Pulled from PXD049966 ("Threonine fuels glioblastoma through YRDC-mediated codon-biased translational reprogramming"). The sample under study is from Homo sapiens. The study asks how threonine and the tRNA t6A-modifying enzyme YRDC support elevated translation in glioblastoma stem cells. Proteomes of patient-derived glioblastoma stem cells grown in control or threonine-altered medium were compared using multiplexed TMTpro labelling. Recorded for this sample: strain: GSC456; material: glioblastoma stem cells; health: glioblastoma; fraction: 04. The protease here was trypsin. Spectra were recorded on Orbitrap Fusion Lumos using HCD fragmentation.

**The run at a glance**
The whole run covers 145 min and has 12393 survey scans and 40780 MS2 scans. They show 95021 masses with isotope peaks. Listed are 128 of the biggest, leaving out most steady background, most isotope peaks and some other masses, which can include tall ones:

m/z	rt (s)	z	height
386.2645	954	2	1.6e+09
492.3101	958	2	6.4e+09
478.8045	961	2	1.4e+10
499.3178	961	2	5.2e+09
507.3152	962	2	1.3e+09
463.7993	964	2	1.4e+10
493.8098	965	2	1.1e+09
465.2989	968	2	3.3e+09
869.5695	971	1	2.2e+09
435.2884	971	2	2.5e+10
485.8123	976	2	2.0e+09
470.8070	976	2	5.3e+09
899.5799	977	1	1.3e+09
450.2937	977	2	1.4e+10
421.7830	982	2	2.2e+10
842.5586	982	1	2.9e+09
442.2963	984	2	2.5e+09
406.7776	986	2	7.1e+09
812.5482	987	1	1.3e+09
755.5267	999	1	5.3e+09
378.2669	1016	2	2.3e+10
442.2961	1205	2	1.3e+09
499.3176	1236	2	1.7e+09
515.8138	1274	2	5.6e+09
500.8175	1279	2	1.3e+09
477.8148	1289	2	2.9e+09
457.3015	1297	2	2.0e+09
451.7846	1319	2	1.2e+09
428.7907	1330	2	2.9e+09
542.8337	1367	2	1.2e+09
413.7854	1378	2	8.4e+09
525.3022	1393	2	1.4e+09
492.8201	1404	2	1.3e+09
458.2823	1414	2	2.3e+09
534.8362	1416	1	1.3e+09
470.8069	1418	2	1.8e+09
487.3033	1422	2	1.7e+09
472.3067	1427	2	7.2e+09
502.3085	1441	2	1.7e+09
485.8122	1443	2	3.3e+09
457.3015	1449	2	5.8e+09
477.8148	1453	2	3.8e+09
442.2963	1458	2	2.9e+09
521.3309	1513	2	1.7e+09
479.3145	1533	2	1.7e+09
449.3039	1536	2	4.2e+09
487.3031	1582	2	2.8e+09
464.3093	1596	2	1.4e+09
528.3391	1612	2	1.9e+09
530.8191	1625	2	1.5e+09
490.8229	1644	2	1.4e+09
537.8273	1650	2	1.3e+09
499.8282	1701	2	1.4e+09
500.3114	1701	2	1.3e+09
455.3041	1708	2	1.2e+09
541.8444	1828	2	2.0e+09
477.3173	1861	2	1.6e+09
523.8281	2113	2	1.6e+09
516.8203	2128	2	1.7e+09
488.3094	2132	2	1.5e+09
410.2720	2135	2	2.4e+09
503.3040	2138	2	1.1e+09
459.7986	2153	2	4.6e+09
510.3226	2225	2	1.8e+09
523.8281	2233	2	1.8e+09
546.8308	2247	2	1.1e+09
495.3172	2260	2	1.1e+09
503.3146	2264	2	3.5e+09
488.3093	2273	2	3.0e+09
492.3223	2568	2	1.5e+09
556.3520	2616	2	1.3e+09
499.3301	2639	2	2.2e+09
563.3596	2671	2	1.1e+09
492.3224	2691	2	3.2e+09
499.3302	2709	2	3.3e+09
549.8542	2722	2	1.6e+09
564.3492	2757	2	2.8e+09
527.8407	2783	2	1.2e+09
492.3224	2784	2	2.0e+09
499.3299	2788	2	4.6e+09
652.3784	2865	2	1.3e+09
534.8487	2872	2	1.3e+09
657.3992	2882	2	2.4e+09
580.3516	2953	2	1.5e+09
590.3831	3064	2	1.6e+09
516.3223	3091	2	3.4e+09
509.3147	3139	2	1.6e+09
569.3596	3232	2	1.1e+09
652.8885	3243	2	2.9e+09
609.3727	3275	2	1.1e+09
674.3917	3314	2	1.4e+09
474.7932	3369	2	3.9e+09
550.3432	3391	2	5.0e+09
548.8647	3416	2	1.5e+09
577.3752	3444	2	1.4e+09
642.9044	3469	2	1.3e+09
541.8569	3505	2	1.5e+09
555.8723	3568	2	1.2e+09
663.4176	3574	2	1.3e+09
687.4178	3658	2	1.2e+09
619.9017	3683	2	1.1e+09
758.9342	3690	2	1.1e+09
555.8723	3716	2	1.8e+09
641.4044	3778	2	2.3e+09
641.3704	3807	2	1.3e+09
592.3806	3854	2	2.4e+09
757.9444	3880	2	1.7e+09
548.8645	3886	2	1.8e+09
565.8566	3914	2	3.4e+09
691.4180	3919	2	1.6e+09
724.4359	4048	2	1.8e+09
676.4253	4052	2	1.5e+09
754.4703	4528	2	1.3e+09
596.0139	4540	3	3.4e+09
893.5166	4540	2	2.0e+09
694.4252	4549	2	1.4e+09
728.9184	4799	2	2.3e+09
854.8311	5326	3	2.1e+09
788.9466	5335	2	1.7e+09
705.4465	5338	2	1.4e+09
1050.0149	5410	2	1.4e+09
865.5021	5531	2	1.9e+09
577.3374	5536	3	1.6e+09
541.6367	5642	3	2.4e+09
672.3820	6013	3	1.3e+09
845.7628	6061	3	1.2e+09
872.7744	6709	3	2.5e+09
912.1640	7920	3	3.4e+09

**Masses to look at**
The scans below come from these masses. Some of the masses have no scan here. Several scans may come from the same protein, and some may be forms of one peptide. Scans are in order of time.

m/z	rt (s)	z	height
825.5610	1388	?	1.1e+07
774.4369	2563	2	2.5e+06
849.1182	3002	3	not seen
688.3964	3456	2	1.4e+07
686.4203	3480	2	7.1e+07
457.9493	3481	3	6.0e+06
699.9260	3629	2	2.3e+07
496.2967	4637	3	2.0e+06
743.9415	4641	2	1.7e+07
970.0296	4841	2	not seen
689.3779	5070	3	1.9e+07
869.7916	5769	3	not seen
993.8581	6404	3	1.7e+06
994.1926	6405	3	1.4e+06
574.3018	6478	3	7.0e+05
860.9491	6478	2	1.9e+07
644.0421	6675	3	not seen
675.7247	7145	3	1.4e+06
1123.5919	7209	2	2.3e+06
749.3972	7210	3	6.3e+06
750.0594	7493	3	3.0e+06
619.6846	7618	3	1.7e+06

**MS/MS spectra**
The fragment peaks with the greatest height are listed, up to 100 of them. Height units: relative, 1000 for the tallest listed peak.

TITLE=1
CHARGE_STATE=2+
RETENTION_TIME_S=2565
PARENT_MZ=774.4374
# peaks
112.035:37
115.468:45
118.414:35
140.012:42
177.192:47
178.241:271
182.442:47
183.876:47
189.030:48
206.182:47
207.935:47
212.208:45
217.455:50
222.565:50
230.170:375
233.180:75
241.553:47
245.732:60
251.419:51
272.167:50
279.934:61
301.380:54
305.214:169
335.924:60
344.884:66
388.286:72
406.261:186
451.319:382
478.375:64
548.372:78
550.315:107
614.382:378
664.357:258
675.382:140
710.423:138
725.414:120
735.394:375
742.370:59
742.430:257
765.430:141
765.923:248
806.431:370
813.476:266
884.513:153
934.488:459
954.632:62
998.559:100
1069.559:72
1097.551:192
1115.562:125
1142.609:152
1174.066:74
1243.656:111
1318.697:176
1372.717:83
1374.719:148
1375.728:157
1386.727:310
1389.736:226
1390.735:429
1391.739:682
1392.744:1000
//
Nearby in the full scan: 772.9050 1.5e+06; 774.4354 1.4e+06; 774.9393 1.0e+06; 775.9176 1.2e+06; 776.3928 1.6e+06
Fragment matches: tag ion at 305.214; b1 at 406.261; y1 at 451.319; b3 at 550.315; y2 at 614.382; b4 at 664.357; y3-NH3 at 725.414; b5 at 735.394; parent-H2O^2+ at 765.430; parent-NH3^2+ at 765.923; b6 at 806.431; y4 at 813.476; y5 at 884.513; b7 at 934.488; y6 at 998.559; a8 at 1069.559; b8 at 1097.551; y8 at 1142.609
Putative IDs:
1. (tmtpro)-TGSNAAQYK(tmtpro) 0.99
Source protein: Actin filament-associated protein 1 (AFAP1, Q8N556)

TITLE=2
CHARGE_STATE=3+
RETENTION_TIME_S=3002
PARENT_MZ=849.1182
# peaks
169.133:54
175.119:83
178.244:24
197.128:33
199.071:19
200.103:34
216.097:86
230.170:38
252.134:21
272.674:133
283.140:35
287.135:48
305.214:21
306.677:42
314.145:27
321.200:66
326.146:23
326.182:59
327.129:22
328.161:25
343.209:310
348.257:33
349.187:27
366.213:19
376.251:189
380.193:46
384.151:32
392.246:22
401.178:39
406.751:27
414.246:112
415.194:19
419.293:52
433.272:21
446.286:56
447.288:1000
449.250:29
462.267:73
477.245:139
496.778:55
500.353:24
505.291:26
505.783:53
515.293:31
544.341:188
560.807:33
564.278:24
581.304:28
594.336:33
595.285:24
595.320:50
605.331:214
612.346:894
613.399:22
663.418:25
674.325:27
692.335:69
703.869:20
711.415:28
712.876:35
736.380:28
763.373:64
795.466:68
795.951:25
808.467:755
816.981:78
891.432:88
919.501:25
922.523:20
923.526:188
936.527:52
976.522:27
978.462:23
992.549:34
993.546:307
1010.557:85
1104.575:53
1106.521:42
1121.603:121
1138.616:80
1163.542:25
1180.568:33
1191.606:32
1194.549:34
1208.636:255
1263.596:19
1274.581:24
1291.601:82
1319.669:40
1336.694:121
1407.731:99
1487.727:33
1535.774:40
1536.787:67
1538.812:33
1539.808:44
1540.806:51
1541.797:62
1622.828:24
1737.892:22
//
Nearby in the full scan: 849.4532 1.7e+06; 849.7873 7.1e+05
Fragment matches: internal PV-CO at 169.133; y1 at 175.119; internal PV at 197.128; internal QA at 200.103; internal QS at 216.097; internal PPG at 252.134; internal PGQ at 283.140; internal SQA at 287.135; tag ion at 305.214; y6^2+ at 306.677; internal QGQ at 314.145; y3-NH3 at 326.182; internal QAQ at 328.161; y3 at 343.209; a1 at 348.257; internal PPPG at 349.187; b1 at 376.251; internal PPGQ at 380.193; internal GQSQ at 401.178; y4 at 414.246; internal QSQA at 415.194; a2 at 419.293; b2 at 447.288; internal PPPGQ at 477.245; y5 at 515.293; b3 at 544.341; internal PPPGQS at 564.278; y6-H2O at 594.336; internal PPGQSQ at 595.285; y6-NH3 at 595.320; y6 at 612.346; y7 at 711.415; b6 at 795.466; y8 at 808.467; y9-NH3 at 919.501; b7 at 923.526; y9 at 936.527; y10-NH3 at 976.522; b8-H2O at 992.549; y10 at 993.546; b8 at 1010.557; y11-NH3 at 1104.575; y11 at 1121.603; b9 at 1138.616; y12-NH3 at 1191.606; y12 at 1208.636; y13-NH3 at 1319.669; y13 at 1336.694; y14 at 1407.731; y16 at 1622.828; b15 at 1737.892
Putative IDs:
1. (tmtpro)-AAPPPGQSQAQSQGQPVPTAPAR 0.99
Source protein: SWI/SNF-related matrix-associated actin-dependent regulator of chromatin subfamily D member 3 (SMARCD3, Q6STE5)

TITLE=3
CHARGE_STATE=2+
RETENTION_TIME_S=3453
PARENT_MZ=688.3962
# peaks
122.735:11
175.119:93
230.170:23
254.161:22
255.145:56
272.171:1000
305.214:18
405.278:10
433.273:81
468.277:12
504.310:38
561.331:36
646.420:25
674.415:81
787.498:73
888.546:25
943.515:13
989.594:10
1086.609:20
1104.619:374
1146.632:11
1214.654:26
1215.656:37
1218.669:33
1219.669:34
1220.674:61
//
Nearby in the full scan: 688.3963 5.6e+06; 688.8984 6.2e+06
Fragment matches: y1 at 175.119; y2-H2O at 254.161; y2-NH3 at 255.145; y2 at 272.171; tag ion at 305.214; a1 at 405.278; b1 at 433.273; b2 at 504.310; b3 at 561.331; a4 at 646.420; b4 at 674.415; b5 at 787.498; b6 at 888.546; y9 at 943.515; b7 at 989.594; b8-H2O at 1086.609; b8 at 1104.619
Putative IDs:
1. (tmtpro)-QAGLLTTDPR 0.99
Source protein: Small ribosomal subunit protein uS9m (MRPS9, P82933)

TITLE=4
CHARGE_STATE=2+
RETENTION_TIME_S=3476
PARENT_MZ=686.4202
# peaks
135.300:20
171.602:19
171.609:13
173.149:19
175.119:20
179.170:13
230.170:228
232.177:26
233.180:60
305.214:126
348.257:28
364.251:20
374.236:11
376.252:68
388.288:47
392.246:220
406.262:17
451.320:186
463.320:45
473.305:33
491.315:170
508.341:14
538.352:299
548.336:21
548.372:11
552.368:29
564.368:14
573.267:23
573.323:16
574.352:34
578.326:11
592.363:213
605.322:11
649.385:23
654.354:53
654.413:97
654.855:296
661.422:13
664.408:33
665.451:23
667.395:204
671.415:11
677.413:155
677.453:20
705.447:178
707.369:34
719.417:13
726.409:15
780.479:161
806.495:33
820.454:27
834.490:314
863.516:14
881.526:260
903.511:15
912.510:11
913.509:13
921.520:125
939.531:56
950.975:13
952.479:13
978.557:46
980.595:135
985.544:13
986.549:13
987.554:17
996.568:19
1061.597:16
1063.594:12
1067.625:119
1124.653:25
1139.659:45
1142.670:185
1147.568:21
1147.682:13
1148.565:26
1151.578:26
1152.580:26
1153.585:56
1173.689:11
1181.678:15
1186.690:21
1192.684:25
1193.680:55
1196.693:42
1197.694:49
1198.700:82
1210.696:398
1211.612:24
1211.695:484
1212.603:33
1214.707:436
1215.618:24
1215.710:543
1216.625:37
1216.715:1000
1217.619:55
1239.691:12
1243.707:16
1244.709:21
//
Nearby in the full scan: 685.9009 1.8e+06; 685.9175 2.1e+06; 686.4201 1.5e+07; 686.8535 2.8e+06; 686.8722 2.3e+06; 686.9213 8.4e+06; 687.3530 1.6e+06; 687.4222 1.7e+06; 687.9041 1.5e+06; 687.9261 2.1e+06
Fragment matches: tag ion at 305.214; a1 at 364.251; b1 at 392.246; y1 at 451.320; a2 at 463.320; b2-H2O at 473.305; b2 at 491.315; y2 at 538.352; a3 at 564.368; b3-H2O at 574.352; b3 at 592.363; y3-H2O at 649.385; y3 at 667.395; parent-H2O^2+ at 677.413; a4 at 677.453; b4 at 705.447; y4 at 780.479; a5 at 806.495; b5 at 834.490; y5-H2O at 863.516; y5 at 881.526; b6-H2O at 903.511; b6 at 921.520; y6 at 980.595
Putative IDs:
1. (tmtpro)-SVTLESK(tmtpro) 0.99
Source protein: Small ribosomal subunit protein uS9m (MRPS9, P82933)

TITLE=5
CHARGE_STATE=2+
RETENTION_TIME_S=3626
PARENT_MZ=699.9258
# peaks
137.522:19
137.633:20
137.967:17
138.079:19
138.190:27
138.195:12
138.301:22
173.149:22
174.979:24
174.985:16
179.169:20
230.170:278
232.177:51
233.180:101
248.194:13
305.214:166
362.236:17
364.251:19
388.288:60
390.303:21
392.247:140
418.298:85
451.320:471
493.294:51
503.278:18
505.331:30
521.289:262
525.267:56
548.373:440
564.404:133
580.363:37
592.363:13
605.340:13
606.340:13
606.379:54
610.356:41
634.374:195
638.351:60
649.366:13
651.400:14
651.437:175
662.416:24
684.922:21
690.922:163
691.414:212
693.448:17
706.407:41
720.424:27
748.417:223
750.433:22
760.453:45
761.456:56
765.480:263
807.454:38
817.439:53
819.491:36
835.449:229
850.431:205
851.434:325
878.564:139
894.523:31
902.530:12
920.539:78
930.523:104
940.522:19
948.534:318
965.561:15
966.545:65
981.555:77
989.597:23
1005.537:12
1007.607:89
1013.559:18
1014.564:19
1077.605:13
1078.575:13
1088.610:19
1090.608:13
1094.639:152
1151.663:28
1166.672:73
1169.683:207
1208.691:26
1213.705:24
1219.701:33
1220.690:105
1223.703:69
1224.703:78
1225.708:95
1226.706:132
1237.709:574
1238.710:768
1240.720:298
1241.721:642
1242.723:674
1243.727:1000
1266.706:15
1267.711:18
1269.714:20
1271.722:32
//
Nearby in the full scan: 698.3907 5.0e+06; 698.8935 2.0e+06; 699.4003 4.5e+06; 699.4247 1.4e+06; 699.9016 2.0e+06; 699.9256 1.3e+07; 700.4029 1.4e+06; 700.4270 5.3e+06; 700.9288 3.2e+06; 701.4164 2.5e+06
Fragment matches: tag ion at 305.214; a1 at 364.251; b1 at 392.247; y1 at 451.320; a2 at 493.294; b2-H2O at 503.278; b2 at 521.289; y2 at 564.404; a3 at 606.379; b3 at 634.374; y3 at 651.437; parent-H2O^2+ at 690.922; parent-NH3^2+ at 691.414; a4 at 720.424; b4 at 748.417; y4 at 765.480; a5 at 807.454; b5-H2O at 817.439; b5 at 835.449; y5 at 878.564; a6 at 920.539; b6-H2O at 930.523; b6 at 948.534; y6-H2O at 989.597; y6 at 1007.607
Putative IDs:
1. (tmtpro)-SEINSLK(tmtpro) 0.99
Source protein: Peroxisomal membrane protein PEX14 (PEX14, O75381) (or a close relative)

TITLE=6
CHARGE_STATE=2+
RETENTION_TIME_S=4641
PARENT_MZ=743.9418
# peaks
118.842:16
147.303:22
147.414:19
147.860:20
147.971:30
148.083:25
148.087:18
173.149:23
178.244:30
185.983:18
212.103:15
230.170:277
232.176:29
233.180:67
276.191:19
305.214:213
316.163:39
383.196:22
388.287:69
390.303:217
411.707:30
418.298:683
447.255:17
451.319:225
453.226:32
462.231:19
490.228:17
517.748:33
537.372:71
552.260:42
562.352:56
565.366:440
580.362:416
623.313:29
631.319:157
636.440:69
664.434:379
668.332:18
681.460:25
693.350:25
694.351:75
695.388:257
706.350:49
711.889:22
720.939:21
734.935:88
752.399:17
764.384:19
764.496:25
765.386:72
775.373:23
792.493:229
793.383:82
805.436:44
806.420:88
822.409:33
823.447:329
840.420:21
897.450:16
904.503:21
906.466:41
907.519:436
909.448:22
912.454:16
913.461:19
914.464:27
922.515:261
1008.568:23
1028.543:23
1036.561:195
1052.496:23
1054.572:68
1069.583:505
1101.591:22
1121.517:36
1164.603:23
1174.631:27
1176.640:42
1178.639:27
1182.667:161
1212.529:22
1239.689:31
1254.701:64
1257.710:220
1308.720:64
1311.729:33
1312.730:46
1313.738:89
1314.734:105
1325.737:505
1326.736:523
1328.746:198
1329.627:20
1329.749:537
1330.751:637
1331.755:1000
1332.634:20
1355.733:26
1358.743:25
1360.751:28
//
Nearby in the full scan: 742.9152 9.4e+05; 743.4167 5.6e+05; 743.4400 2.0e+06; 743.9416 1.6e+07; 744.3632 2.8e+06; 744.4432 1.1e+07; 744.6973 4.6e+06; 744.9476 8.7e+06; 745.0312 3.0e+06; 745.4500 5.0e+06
Fragment matches: tag ion at 305.214; a1 at 390.303; b1 at 418.298; y1 at 451.319; internal FVQD at 490.228; a2 at 537.372; y2-H2O at 562.352; b2 at 565.366; y2 at 580.362; a3 at 636.440; b3 at 664.434; y3 at 695.388; parent-H2O^2+ at 734.935; a4 at 764.496; b4 at 792.493; y4-H2O at 805.436; y4-NH3 at 806.420; y4 at 823.447; y5-H2O at 904.503; b5 at 907.519; y5 at 922.515; a6 at 1008.568; b6 at 1036.561; y6 at 1069.583
Putative IDs:
1. (tmtpro)-LFVQDEK(tmtpro) 0.99
Source protein: Dipeptidyl peptidase 3 (DPP3, Q9NY33)

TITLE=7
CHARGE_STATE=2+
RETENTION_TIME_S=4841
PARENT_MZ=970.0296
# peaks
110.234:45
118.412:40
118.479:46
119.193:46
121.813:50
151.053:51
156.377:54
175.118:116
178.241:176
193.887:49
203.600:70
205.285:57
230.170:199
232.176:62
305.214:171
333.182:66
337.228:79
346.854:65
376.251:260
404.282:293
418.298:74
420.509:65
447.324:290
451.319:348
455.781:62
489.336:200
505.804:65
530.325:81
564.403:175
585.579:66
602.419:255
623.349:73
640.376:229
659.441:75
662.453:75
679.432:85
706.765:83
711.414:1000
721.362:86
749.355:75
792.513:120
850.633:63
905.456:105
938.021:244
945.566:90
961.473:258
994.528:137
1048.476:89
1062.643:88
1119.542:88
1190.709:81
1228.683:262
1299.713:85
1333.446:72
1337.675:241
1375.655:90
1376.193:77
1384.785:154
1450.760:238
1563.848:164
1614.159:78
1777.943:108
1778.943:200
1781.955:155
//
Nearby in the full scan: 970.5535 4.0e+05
Fragment matches: tag ion at 305.214; b1 at 404.282; y1 at 451.319; y2 at 564.403; y3 at 679.432; a4 at 721.362; b4 at 749.355; y4 at 792.513; b7 at 1048.476; y7 at 1062.643; y8 at 1190.709; b10 at 1375.655; y10 at 1384.785
Putative IDs:
1. (tmtpro)-VC(triox)GHQGNVLDIK(tmtpro) 0.90
Source protein: Coronin-2B (CORO2B, Q9UQ03)

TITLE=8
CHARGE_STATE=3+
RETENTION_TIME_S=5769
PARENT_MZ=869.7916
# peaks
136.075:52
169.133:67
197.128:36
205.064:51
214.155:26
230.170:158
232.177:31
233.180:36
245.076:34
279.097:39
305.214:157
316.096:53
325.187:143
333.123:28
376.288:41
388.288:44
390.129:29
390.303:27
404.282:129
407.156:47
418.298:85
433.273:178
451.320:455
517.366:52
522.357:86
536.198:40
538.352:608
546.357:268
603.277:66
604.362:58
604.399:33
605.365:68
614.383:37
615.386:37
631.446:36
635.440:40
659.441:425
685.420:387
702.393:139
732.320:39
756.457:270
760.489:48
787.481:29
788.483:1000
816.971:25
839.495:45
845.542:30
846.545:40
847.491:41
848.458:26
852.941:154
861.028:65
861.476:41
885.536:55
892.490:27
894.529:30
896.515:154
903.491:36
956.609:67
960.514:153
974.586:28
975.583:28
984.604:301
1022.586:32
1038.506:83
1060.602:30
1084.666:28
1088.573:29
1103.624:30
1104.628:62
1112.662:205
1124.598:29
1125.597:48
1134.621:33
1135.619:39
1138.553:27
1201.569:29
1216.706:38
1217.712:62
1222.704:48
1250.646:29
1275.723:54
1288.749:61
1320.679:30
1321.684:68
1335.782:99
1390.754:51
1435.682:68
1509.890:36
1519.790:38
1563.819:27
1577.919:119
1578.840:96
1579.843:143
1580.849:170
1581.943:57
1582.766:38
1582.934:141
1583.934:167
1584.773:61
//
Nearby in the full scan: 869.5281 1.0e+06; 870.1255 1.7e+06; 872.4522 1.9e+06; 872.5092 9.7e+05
Fragment matches: immonium Y at 136.075; internal PV-CO at 169.133; internal PV at 197.128; internal GM(ox) at 205.064; internal DE at 245.076; internal YD at 279.097; tag ion at 305.214; internal PVQ at 325.187; internal QGM(ox) at 333.123; internal QYD at 407.156; b1 at 433.273; y1 at 451.320; internal QYDE at 536.198; y2 at 538.352; b2 at 546.357; internal PVQYD at 603.277; a3 at 631.446; b3 at 659.441; y3 at 685.420; internal PVQYDE at 732.320; y4 at 756.457; a4 at 760.489; b4 at 788.483; y5-CH4SO at 839.495; parent-CH4SO^3+ at 848.458; b5 at 885.536; y6-CH4SO at 896.515; y5 at 903.491; a6 at 956.609; y6 at 960.514; b6 at 984.604; a7 at 1084.666; y7 at 1088.573; b7 at 1112.662; b8 at 1275.723; b9 at 1390.754; b10 at 1519.790
Putative IDs:
1. (tmtpro)-QLIEPVQYDEQGM(ox)AFSK(tmtpro) 0.99
Source protein: Small ribosomal subunit protein uS9m (MRPS9, P82933)

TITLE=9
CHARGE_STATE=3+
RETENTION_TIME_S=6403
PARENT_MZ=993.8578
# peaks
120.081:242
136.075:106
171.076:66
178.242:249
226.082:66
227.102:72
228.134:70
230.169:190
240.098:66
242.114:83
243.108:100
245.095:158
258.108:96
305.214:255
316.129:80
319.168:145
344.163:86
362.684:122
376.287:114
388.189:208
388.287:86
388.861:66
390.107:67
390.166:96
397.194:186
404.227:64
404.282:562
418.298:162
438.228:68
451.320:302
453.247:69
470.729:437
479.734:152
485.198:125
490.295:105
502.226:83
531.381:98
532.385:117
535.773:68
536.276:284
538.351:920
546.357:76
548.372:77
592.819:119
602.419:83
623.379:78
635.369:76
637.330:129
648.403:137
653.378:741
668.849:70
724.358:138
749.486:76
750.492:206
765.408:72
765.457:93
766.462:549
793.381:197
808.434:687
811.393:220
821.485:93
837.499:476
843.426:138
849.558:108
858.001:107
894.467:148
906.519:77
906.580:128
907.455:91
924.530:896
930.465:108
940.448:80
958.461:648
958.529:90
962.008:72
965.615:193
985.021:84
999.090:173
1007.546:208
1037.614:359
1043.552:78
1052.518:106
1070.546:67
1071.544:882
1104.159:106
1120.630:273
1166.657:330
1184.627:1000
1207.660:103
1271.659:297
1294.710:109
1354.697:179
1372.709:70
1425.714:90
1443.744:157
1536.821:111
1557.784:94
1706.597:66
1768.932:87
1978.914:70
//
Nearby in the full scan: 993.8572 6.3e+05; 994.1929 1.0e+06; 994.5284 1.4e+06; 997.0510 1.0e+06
Fragment matches: immonium F at 120.081; internal QE-H2O at 240.098; internal NQ at 243.108; internal QE at 258.108; tag ion at 305.214; y1 at 451.320; b2 at 490.295; y2 at 538.351; y3-H2O at 635.369; b3 at 637.330; y3 at 653.378; b4 at 724.358; y4 at 766.462; b5-H2O at 793.381; b5 at 811.393; y5 at 837.499; b6-CH4SO at 894.467; y6-H2O at 906.519; y6 at 924.530; a6 at 930.465; b6-H2O at 940.448; b6 at 958.461; b7-CH4SO at 1007.546; y7 at 1037.614; a7 at 1043.552; b7 at 1071.544; b8-CH4SO at 1120.630; y8 at 1166.657; b8 at 1184.627; b9-CH4SO at 1207.660; b9 at 1271.659; y9 at 1294.710; b10-H2O at 1354.697; b10 at 1372.709; b11 at 1443.744; y11 at 1536.821; b12 at 1557.784
Putative IDs:
1. (tmtpro)-GQM(ox)SSFLLSTANQQEISALDSK(tmtpro) 0.99
Source protein: SWI/SNF-related matrix-associated actin-dependent regulator of chromatin subfamily D member 3 (SMARCD3, Q6STE5)

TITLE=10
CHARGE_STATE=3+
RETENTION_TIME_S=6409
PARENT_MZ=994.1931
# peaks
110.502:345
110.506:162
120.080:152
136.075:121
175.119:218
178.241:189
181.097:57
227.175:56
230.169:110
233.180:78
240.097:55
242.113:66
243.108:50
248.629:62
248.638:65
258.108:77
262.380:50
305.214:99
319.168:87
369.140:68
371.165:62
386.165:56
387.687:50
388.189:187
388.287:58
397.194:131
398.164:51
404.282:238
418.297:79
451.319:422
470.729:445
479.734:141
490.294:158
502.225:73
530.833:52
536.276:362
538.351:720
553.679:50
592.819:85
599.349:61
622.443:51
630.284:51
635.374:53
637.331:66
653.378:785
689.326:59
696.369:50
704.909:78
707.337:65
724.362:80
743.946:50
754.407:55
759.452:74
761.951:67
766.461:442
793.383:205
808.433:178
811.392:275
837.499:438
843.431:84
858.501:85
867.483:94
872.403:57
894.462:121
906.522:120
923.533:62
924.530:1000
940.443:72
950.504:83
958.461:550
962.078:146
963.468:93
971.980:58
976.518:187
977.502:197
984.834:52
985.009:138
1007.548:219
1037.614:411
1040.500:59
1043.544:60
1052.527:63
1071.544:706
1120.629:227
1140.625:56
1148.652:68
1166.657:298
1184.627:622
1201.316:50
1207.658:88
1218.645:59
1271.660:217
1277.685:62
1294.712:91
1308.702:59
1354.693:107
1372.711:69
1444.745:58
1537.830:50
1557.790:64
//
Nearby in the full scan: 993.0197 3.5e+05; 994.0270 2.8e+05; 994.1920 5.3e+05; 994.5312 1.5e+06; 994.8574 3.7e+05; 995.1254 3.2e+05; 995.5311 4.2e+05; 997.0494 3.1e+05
Fragment matches: immonium F at 120.080; internal LL at 227.175; internal QE-H2O at 240.097; internal NQ at 243.108; internal QE at 258.108; tag ion at 305.214; internal NQQ at 371.165; internal QQE at 386.165; y1 at 451.319; b2 at 490.294; y2 at 538.351; b3 at 637.331; y3 at 653.378; a4 at 696.369; b4-NH3 at 707.337; b4 at 724.362; y4 at 766.461; b5-H2O at 793.383; b5 at 811.392; y5 at 837.499; b6-CH4SO at 894.462; y6-H2O at 906.522; y6 at 924.530; b6-H2O at 940.443; b6 at 958.461; b7-CH4SO at 1007.548; y7 at 1037.614; a7 at 1043.544; b7 at 1071.544; b8-CH4SO at 1120.629; y8-H2O at 1148.652; y8 at 1166.657; b8 at 1184.627; b9-CH4SO at 1207.658; b9 at 1271.660; y9-NH3 at 1277.685; y9 at 1294.712; b10-CH4SO at 1308.702; b10-H2O at 1354.693; b10 at 1372.711; b12 at 1557.790
Putative IDs:
1. (tmtpro)-GQM(ox)SSFLLSTANQQEISALDSK(tmtpro) isolated at M+1 0.99
Source protein: SWI/SNF-related matrix-associated actin-dependent regulator of chromatin subfamily D member 3 (SMARCD3, Q6STE5)

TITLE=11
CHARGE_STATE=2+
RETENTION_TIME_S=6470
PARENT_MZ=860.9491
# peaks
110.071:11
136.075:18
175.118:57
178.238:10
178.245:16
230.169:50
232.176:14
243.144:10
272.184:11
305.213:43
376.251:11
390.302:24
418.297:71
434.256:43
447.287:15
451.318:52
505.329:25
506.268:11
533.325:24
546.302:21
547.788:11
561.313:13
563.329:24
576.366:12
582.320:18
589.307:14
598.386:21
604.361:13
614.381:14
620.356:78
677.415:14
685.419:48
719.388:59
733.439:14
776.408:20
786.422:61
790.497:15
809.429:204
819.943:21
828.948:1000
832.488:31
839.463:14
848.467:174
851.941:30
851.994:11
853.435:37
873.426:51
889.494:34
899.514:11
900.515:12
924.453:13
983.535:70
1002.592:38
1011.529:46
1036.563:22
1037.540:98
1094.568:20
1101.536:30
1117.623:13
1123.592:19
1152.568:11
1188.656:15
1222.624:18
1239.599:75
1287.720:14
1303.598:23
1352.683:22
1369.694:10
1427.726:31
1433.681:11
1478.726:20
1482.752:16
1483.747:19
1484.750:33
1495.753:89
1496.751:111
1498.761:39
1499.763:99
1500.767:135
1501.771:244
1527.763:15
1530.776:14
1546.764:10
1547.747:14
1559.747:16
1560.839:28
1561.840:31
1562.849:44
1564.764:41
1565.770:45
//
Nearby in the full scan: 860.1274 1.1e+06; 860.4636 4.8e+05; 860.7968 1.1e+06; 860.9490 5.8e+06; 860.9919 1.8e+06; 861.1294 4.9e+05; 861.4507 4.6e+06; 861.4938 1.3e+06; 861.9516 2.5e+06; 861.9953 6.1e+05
Fragment matches: immonium Y at 136.075; y1 at 175.118; tag ion at 305.213; a1 at 390.302; b1 at 418.297; b2 at 505.329; y4-NH3 at 546.302; y4 at 563.329; b3 at 620.356; b4 at 733.439; y6-CH4SO at 809.429; parent-CH4SO^2+ at 828.948; b5 at 848.467; parent-H2O^2+ at 851.941; y6 at 873.426; y7-CH4SO at 924.453; a6 at 983.535; b6 at 1011.529; y8-CH4SO at 1037.540; b7-CH4SO at 1094.568; y8 at 1101.536; y9-CH4SO at 1152.568; b8-CH4SO at 1222.624; y10-CH4SO at 1239.599; y10 at 1303.598; b9-CH4SO at 1369.694; b9 at 1433.681; b10 at 1546.764
Putative IDs:
1. (tmtpro)-LSDLDYM(ox)QFIR 0.99
Source protein: Small ribosomal subunit protein uS9m (MRPS9, P82933)

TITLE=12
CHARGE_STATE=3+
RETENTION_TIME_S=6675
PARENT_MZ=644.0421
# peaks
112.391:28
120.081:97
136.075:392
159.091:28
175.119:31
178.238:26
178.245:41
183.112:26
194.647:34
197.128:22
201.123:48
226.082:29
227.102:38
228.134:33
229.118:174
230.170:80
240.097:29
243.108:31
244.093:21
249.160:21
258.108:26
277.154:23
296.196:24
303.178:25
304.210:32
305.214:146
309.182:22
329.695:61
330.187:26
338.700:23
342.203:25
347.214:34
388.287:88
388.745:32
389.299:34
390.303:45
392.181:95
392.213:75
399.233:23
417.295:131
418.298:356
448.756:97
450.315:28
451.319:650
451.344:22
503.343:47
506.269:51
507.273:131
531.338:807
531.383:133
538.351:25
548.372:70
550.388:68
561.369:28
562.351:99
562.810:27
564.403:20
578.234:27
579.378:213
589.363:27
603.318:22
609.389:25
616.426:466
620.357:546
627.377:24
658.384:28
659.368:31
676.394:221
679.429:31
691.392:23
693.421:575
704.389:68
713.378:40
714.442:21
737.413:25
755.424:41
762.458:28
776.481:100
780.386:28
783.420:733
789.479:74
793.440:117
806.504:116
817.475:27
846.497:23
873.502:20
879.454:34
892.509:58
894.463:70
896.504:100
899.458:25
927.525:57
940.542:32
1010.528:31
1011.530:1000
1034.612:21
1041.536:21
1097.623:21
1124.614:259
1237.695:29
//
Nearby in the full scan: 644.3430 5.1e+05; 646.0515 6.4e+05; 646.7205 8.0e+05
Fragment matches: immonium Y at 136.075; internal DL-CO at 201.123; internal IN at 228.134; internal DL at 229.118; internal NQ at 243.108; internal LY-CO at 249.160; internal LY at 277.154; tag ion at 305.214; y3-NH3^2+ at 338.700; internal LDL at 342.203; y3^2+ at 347.214; internal DLY at 392.181; y1 at 451.319; b2 at 507.273; y2-H2O at 561.369; y2-NH3 at 562.351; y2 at 579.378; b3 at 620.357; y3-NH3 at 676.394; y3 at 693.421; a4 at 755.424; b4 at 783.420; y4-NH3 at 789.479; y4 at 806.504; b5 at 896.504; b6 at 1011.530; y6 at 1034.612; b7 at 1124.614; b8 at 1237.695
Putative IDs:
1. (tmtpro)-SDLYLDLINQK(tmtpro) 0.99
Source protein: Regulator of G-protein signaling 3 (RGS3, P49796)

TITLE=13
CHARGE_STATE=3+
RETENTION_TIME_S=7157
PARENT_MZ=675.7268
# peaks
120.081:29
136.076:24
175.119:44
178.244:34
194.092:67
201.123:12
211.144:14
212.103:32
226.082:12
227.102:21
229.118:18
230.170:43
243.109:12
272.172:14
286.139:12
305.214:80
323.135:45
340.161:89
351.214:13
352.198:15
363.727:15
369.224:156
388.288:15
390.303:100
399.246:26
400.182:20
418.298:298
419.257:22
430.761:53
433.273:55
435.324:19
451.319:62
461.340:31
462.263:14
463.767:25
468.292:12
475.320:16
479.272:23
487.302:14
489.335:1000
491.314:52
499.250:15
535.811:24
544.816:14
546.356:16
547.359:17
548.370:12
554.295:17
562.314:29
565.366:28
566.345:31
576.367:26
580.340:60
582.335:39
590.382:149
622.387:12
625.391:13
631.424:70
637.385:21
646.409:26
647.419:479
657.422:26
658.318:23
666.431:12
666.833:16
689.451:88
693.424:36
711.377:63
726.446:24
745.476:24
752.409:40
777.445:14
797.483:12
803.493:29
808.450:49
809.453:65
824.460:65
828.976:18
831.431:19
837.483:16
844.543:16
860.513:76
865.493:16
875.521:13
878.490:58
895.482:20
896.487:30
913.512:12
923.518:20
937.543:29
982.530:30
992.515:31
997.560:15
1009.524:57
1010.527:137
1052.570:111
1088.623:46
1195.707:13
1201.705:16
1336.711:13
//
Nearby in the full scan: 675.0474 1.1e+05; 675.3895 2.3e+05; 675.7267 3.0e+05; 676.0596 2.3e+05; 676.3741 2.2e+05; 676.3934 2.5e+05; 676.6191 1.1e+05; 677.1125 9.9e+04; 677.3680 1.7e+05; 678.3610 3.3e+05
Fragment matches: y1 at 175.119; y2 at 272.172; internal GID at 286.139; tag ion at 305.214; y3-H2O at 351.214; y3-NH3 at 352.198; y3 at 369.224; internal NGID at 400.182; y4 at 468.292; b2 at 491.314; y5 at 582.335; b3 at 590.382; b4 at 689.451; y6 at 711.377; b5 at 803.493; y7 at 824.460; b6 at 860.513; y8 at 937.543; y9 at 1052.570; b8 at 1088.623; b9 at 1201.705; y12 at 1336.711
Putative IDs:
1. (tmtpro)-SVVVNGIDLLENVPPR 0.99
Source protein: Coronin-2B (CORO2B, Q9UQ03)

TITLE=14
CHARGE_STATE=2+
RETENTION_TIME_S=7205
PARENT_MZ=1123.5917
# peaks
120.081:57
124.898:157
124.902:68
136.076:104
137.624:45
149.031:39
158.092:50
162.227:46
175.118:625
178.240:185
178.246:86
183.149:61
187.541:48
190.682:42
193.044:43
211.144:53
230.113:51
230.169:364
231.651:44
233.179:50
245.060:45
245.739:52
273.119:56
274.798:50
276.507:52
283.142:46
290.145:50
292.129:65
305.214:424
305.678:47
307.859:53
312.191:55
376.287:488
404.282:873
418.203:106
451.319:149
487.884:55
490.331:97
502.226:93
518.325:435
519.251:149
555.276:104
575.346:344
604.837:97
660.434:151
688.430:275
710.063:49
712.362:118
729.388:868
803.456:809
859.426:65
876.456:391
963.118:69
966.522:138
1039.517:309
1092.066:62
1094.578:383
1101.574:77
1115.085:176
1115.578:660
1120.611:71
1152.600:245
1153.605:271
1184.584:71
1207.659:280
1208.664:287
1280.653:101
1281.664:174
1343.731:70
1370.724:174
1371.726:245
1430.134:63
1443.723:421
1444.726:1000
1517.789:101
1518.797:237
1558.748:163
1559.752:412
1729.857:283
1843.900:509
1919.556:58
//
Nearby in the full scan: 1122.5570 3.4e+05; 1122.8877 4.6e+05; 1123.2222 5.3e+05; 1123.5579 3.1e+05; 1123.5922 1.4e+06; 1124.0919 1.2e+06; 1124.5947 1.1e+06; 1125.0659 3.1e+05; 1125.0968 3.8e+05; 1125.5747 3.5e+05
Fragment matches: immonium F at 120.081; immonium Y at 136.076; y1-NH3 at 158.092; y1 at 175.118; internal PI-CO at 183.149; internal PI at 211.144; internal TQ at 230.113; y2-NH3 at 273.119; y2 at 290.145; internal YQ at 292.129; tag ion at 305.214; internal PIT at 312.191; a1 at 376.287; b1 at 404.282; y3 at 418.203; a2 at 490.331; y4-NH3 at 502.226; b2 at 518.325; y4 at 519.251; internal PITQD at 555.276; b3 at 575.346; a4 at 660.434; b4 at 688.430; y6-NH3 at 712.362; y6 at 729.388; b5 at 803.456; y7-NH3 at 859.426; y7 at 876.456; b6 at 966.522; y8 at 1039.517; b7 at 1094.578; parent-NH3^2+ at 1115.085; y9 at 1152.600; y9 13C at 1153.605; b8 at 1207.659; b8 13C at 1208.664; y10 at 1280.653; b9 at 1370.724; b9 13C at 1371.726; y11 at 1443.723; b10 at 1517.789; y12 at 1558.748
Putative IDs:
1. (tmtpro)-VNGIDYQLYFPITQDR 0.99
Source protein: Small ribosomal subunit protein uS9m (MRPS9, P82933)

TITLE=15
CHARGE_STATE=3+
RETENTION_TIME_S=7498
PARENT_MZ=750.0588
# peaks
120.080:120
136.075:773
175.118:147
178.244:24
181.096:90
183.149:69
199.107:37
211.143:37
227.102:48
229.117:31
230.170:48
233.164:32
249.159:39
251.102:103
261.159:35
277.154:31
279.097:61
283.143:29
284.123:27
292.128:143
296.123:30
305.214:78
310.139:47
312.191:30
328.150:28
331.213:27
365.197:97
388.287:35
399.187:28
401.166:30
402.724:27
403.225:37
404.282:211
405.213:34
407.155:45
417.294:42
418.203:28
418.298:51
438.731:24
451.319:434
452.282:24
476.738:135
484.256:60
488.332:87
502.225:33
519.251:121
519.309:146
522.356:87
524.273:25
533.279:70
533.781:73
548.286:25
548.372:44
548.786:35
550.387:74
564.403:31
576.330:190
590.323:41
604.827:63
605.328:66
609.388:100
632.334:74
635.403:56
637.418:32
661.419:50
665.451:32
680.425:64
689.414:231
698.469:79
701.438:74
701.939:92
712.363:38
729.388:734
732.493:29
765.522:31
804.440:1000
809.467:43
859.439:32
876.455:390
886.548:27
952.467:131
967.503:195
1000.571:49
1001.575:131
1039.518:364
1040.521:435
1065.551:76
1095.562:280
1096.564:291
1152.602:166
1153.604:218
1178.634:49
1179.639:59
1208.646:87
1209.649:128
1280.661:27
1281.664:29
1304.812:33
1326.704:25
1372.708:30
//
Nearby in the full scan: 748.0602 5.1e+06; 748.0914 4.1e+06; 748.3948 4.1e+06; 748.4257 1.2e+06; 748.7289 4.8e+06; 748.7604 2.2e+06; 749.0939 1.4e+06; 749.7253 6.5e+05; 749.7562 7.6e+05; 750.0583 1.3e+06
Fragment matches: immonium F at 120.080; immonium Y at 136.075; y1 at 175.118; internal PI-CO at 183.149; internal PI at 211.143; internal ID at 229.117; internal LY-CO at 249.159; internal DY-CO at 251.102; internal LY at 277.154; internal DY at 279.097; internal YQ at 292.128; tag ion at 305.214; internal PIT at 312.191; y6^2+ at 365.197; internal N(deam)GID at 401.166; b1 at 404.282; internal YQL at 405.213; internal DYQ at 407.155; y3 at 418.203; y7^2+ at 438.731; y4-NH3 at 502.225; y4 at 519.251; b2 at 519.309; b3 at 576.330; y5 at 632.334; a4 at 661.419; b4 at 689.414; y6-NH3 at 712.363; y6 at 729.388; b5 at 804.440; y7 at 876.455; b6 at 967.503; y8 at 1039.518; y8 13C at 1040.521; b7 at 1095.562; b7 13C at 1096.564; y9 at 1152.602; y9 13C at 1153.604; b8 at 1208.646; b8 13C at 1209.649; y10 at 1280.661; y10 13C at 1281.664
Putative IDs:
1. (tmtpro)-VN(deam)GIDYQLYFPITQDR isolated at M+1 0.90
Source protein: Small ribosomal subunit protein uS9m (MRPS9, P82933)

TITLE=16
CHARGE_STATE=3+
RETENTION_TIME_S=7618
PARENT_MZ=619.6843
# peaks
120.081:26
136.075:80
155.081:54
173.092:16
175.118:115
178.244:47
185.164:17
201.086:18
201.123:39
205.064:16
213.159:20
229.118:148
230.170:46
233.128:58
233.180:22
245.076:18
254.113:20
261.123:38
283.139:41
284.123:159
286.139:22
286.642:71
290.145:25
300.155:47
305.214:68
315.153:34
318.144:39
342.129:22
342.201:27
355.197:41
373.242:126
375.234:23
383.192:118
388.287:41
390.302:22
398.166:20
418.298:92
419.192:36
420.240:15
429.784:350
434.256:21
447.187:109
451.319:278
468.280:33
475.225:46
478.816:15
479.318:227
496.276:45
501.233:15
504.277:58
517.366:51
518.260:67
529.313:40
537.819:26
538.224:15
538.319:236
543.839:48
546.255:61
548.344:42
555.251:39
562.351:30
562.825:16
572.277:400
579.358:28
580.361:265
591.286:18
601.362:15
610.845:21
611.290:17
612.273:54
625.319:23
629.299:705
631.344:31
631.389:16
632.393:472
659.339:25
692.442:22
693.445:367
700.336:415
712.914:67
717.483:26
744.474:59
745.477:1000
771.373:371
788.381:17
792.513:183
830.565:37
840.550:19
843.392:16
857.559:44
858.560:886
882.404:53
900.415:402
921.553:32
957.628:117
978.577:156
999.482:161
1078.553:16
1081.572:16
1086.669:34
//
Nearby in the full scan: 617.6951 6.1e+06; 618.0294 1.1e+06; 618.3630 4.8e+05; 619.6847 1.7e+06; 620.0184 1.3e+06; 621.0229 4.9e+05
Fragment matches: internal GP at 155.081; internal EA-CO at 173.092; y1 at 175.118; internal LV-CO at 185.164; internal EA at 201.086; internal DL-CO at 201.123; internal LV at 213.159; internal DL at 229.118; internal PGQ at 283.139; y5^2+ at 286.642; y2 at 290.145; internal VEA at 300.155; tag ion at 305.214; y6^2+ at 315.153; internal DLL at 342.201; a1 at 390.302; internal PGQD at 398.166; b1 at 418.298; y4 at 475.225; b2 at 517.366; y5-NH3 at 555.251; y5 at 572.277; y6-H2O at 611.290; y6-NH3 at 612.273; y6 at 629.299; b3 at 632.393; y7 at 700.336; a4 at 717.483; b4 at 745.477; y8 at 771.373; a5 at 830.565; b5-H2O at 840.550; b5 at 858.560; y9-H2O at 882.404; y9 at 900.415; b6 at 957.628; y10 at 999.482; b7 at 1086.669
Putative IDs:
1. (tmtpro)-IVDLLVEAAGPGQDR 0.99
Source protein: Cytosolic endo-beta-N-acetylglucosaminidase (ENGASE, Q8NFI3)

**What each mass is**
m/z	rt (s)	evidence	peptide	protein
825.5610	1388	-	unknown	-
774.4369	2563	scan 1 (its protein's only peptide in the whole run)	(tmtpro)-TGSNAAQYK(tmtpro)	AFAP1 (rests on one peptide)
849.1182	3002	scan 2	(tmtpro)-AAPPPGQSQAQSQGQPVPTAPAR	SMARCD3
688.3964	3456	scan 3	(tmtpro)-QAGLLTTDPR	MRPS9
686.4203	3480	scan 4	(tmtpro)-SVTLESK(tmtpro)	MRPS9
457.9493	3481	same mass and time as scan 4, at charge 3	(tmtpro)-SVTLESK(tmtpro)	MRPS9
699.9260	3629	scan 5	(tmtpro)-SEINSLK(tmtpro)	PEX14 (or a close relative)
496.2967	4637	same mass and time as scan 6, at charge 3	(tmtpro)-LFVQDEK(tmtpro)	DPP3
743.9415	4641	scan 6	(tmtpro)-LFVQDEK(tmtpro)	DPP3
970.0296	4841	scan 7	(tmtpro)-VC(triox)GHQGNVLDIK(tmtpro)	CORO2B
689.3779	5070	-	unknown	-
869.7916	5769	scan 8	(tmtpro)-QLIEPVQYDEQGM(ox)AFSK(tmtpro)	MRPS9
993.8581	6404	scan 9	(tmtpro)-GQM(ox)SSFLLSTANQQEISALDSK(tmtpro)	SMARCD3
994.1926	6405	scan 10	(tmtpro)-GQM(ox)SSFLLSTANQQEISALDSK(tmtpro) isolated at M+1	SMARCD3
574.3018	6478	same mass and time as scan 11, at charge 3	(tmtpro)-LSDLDYM(ox)QFIR	MRPS9
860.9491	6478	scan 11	(tmtpro)-LSDLDYM(ox)QFIR	MRPS9
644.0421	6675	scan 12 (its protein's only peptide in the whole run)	(tmtpro)-SDLYLDLINQK(tmtpro)	RGS3 (rests on one peptide)
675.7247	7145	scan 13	(tmtpro)-SVVVNGIDLLENVPPR	CORO2B
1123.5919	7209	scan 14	(tmtpro)-VNGIDYQLYFPITQDR	MRPS9
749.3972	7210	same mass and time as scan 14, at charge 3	(tmtpro)-VNGIDYQLYFPITQDR	MRPS9
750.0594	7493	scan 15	(tmtpro)-VN(deam)GIDYQLYFPITQDR isolated at M+1	MRPS9
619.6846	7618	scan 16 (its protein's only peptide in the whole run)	(tmtpro)-IVDLLVEAAGPGQDR	ENGASE (rests on one peptide)

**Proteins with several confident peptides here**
- Scans 2, 9 and 10: 2 peptides of SWI/SNF-related matrix-associated actin-dependent regulator of chromatin subfamily D member 3 (SMARCD3, Q6STE5). These scans cover residues 72-94 and 370-391 of its 483 residues.
- Scans 3, 4, 8, 11, 14 and 15: 5 peptides of Small ribosomal subunit protein uS9m (MRPS9, P82933). These scans cover residues 213-223, 247-253, 255-271, 295-310 and 366-375 of its 396 residues.
- Scans 7 and 13: 2 peptides of Coronin-2B (CORO2B, Q9UQ03). These scans cover residues 83-94 and 418-433 of its 480 residues.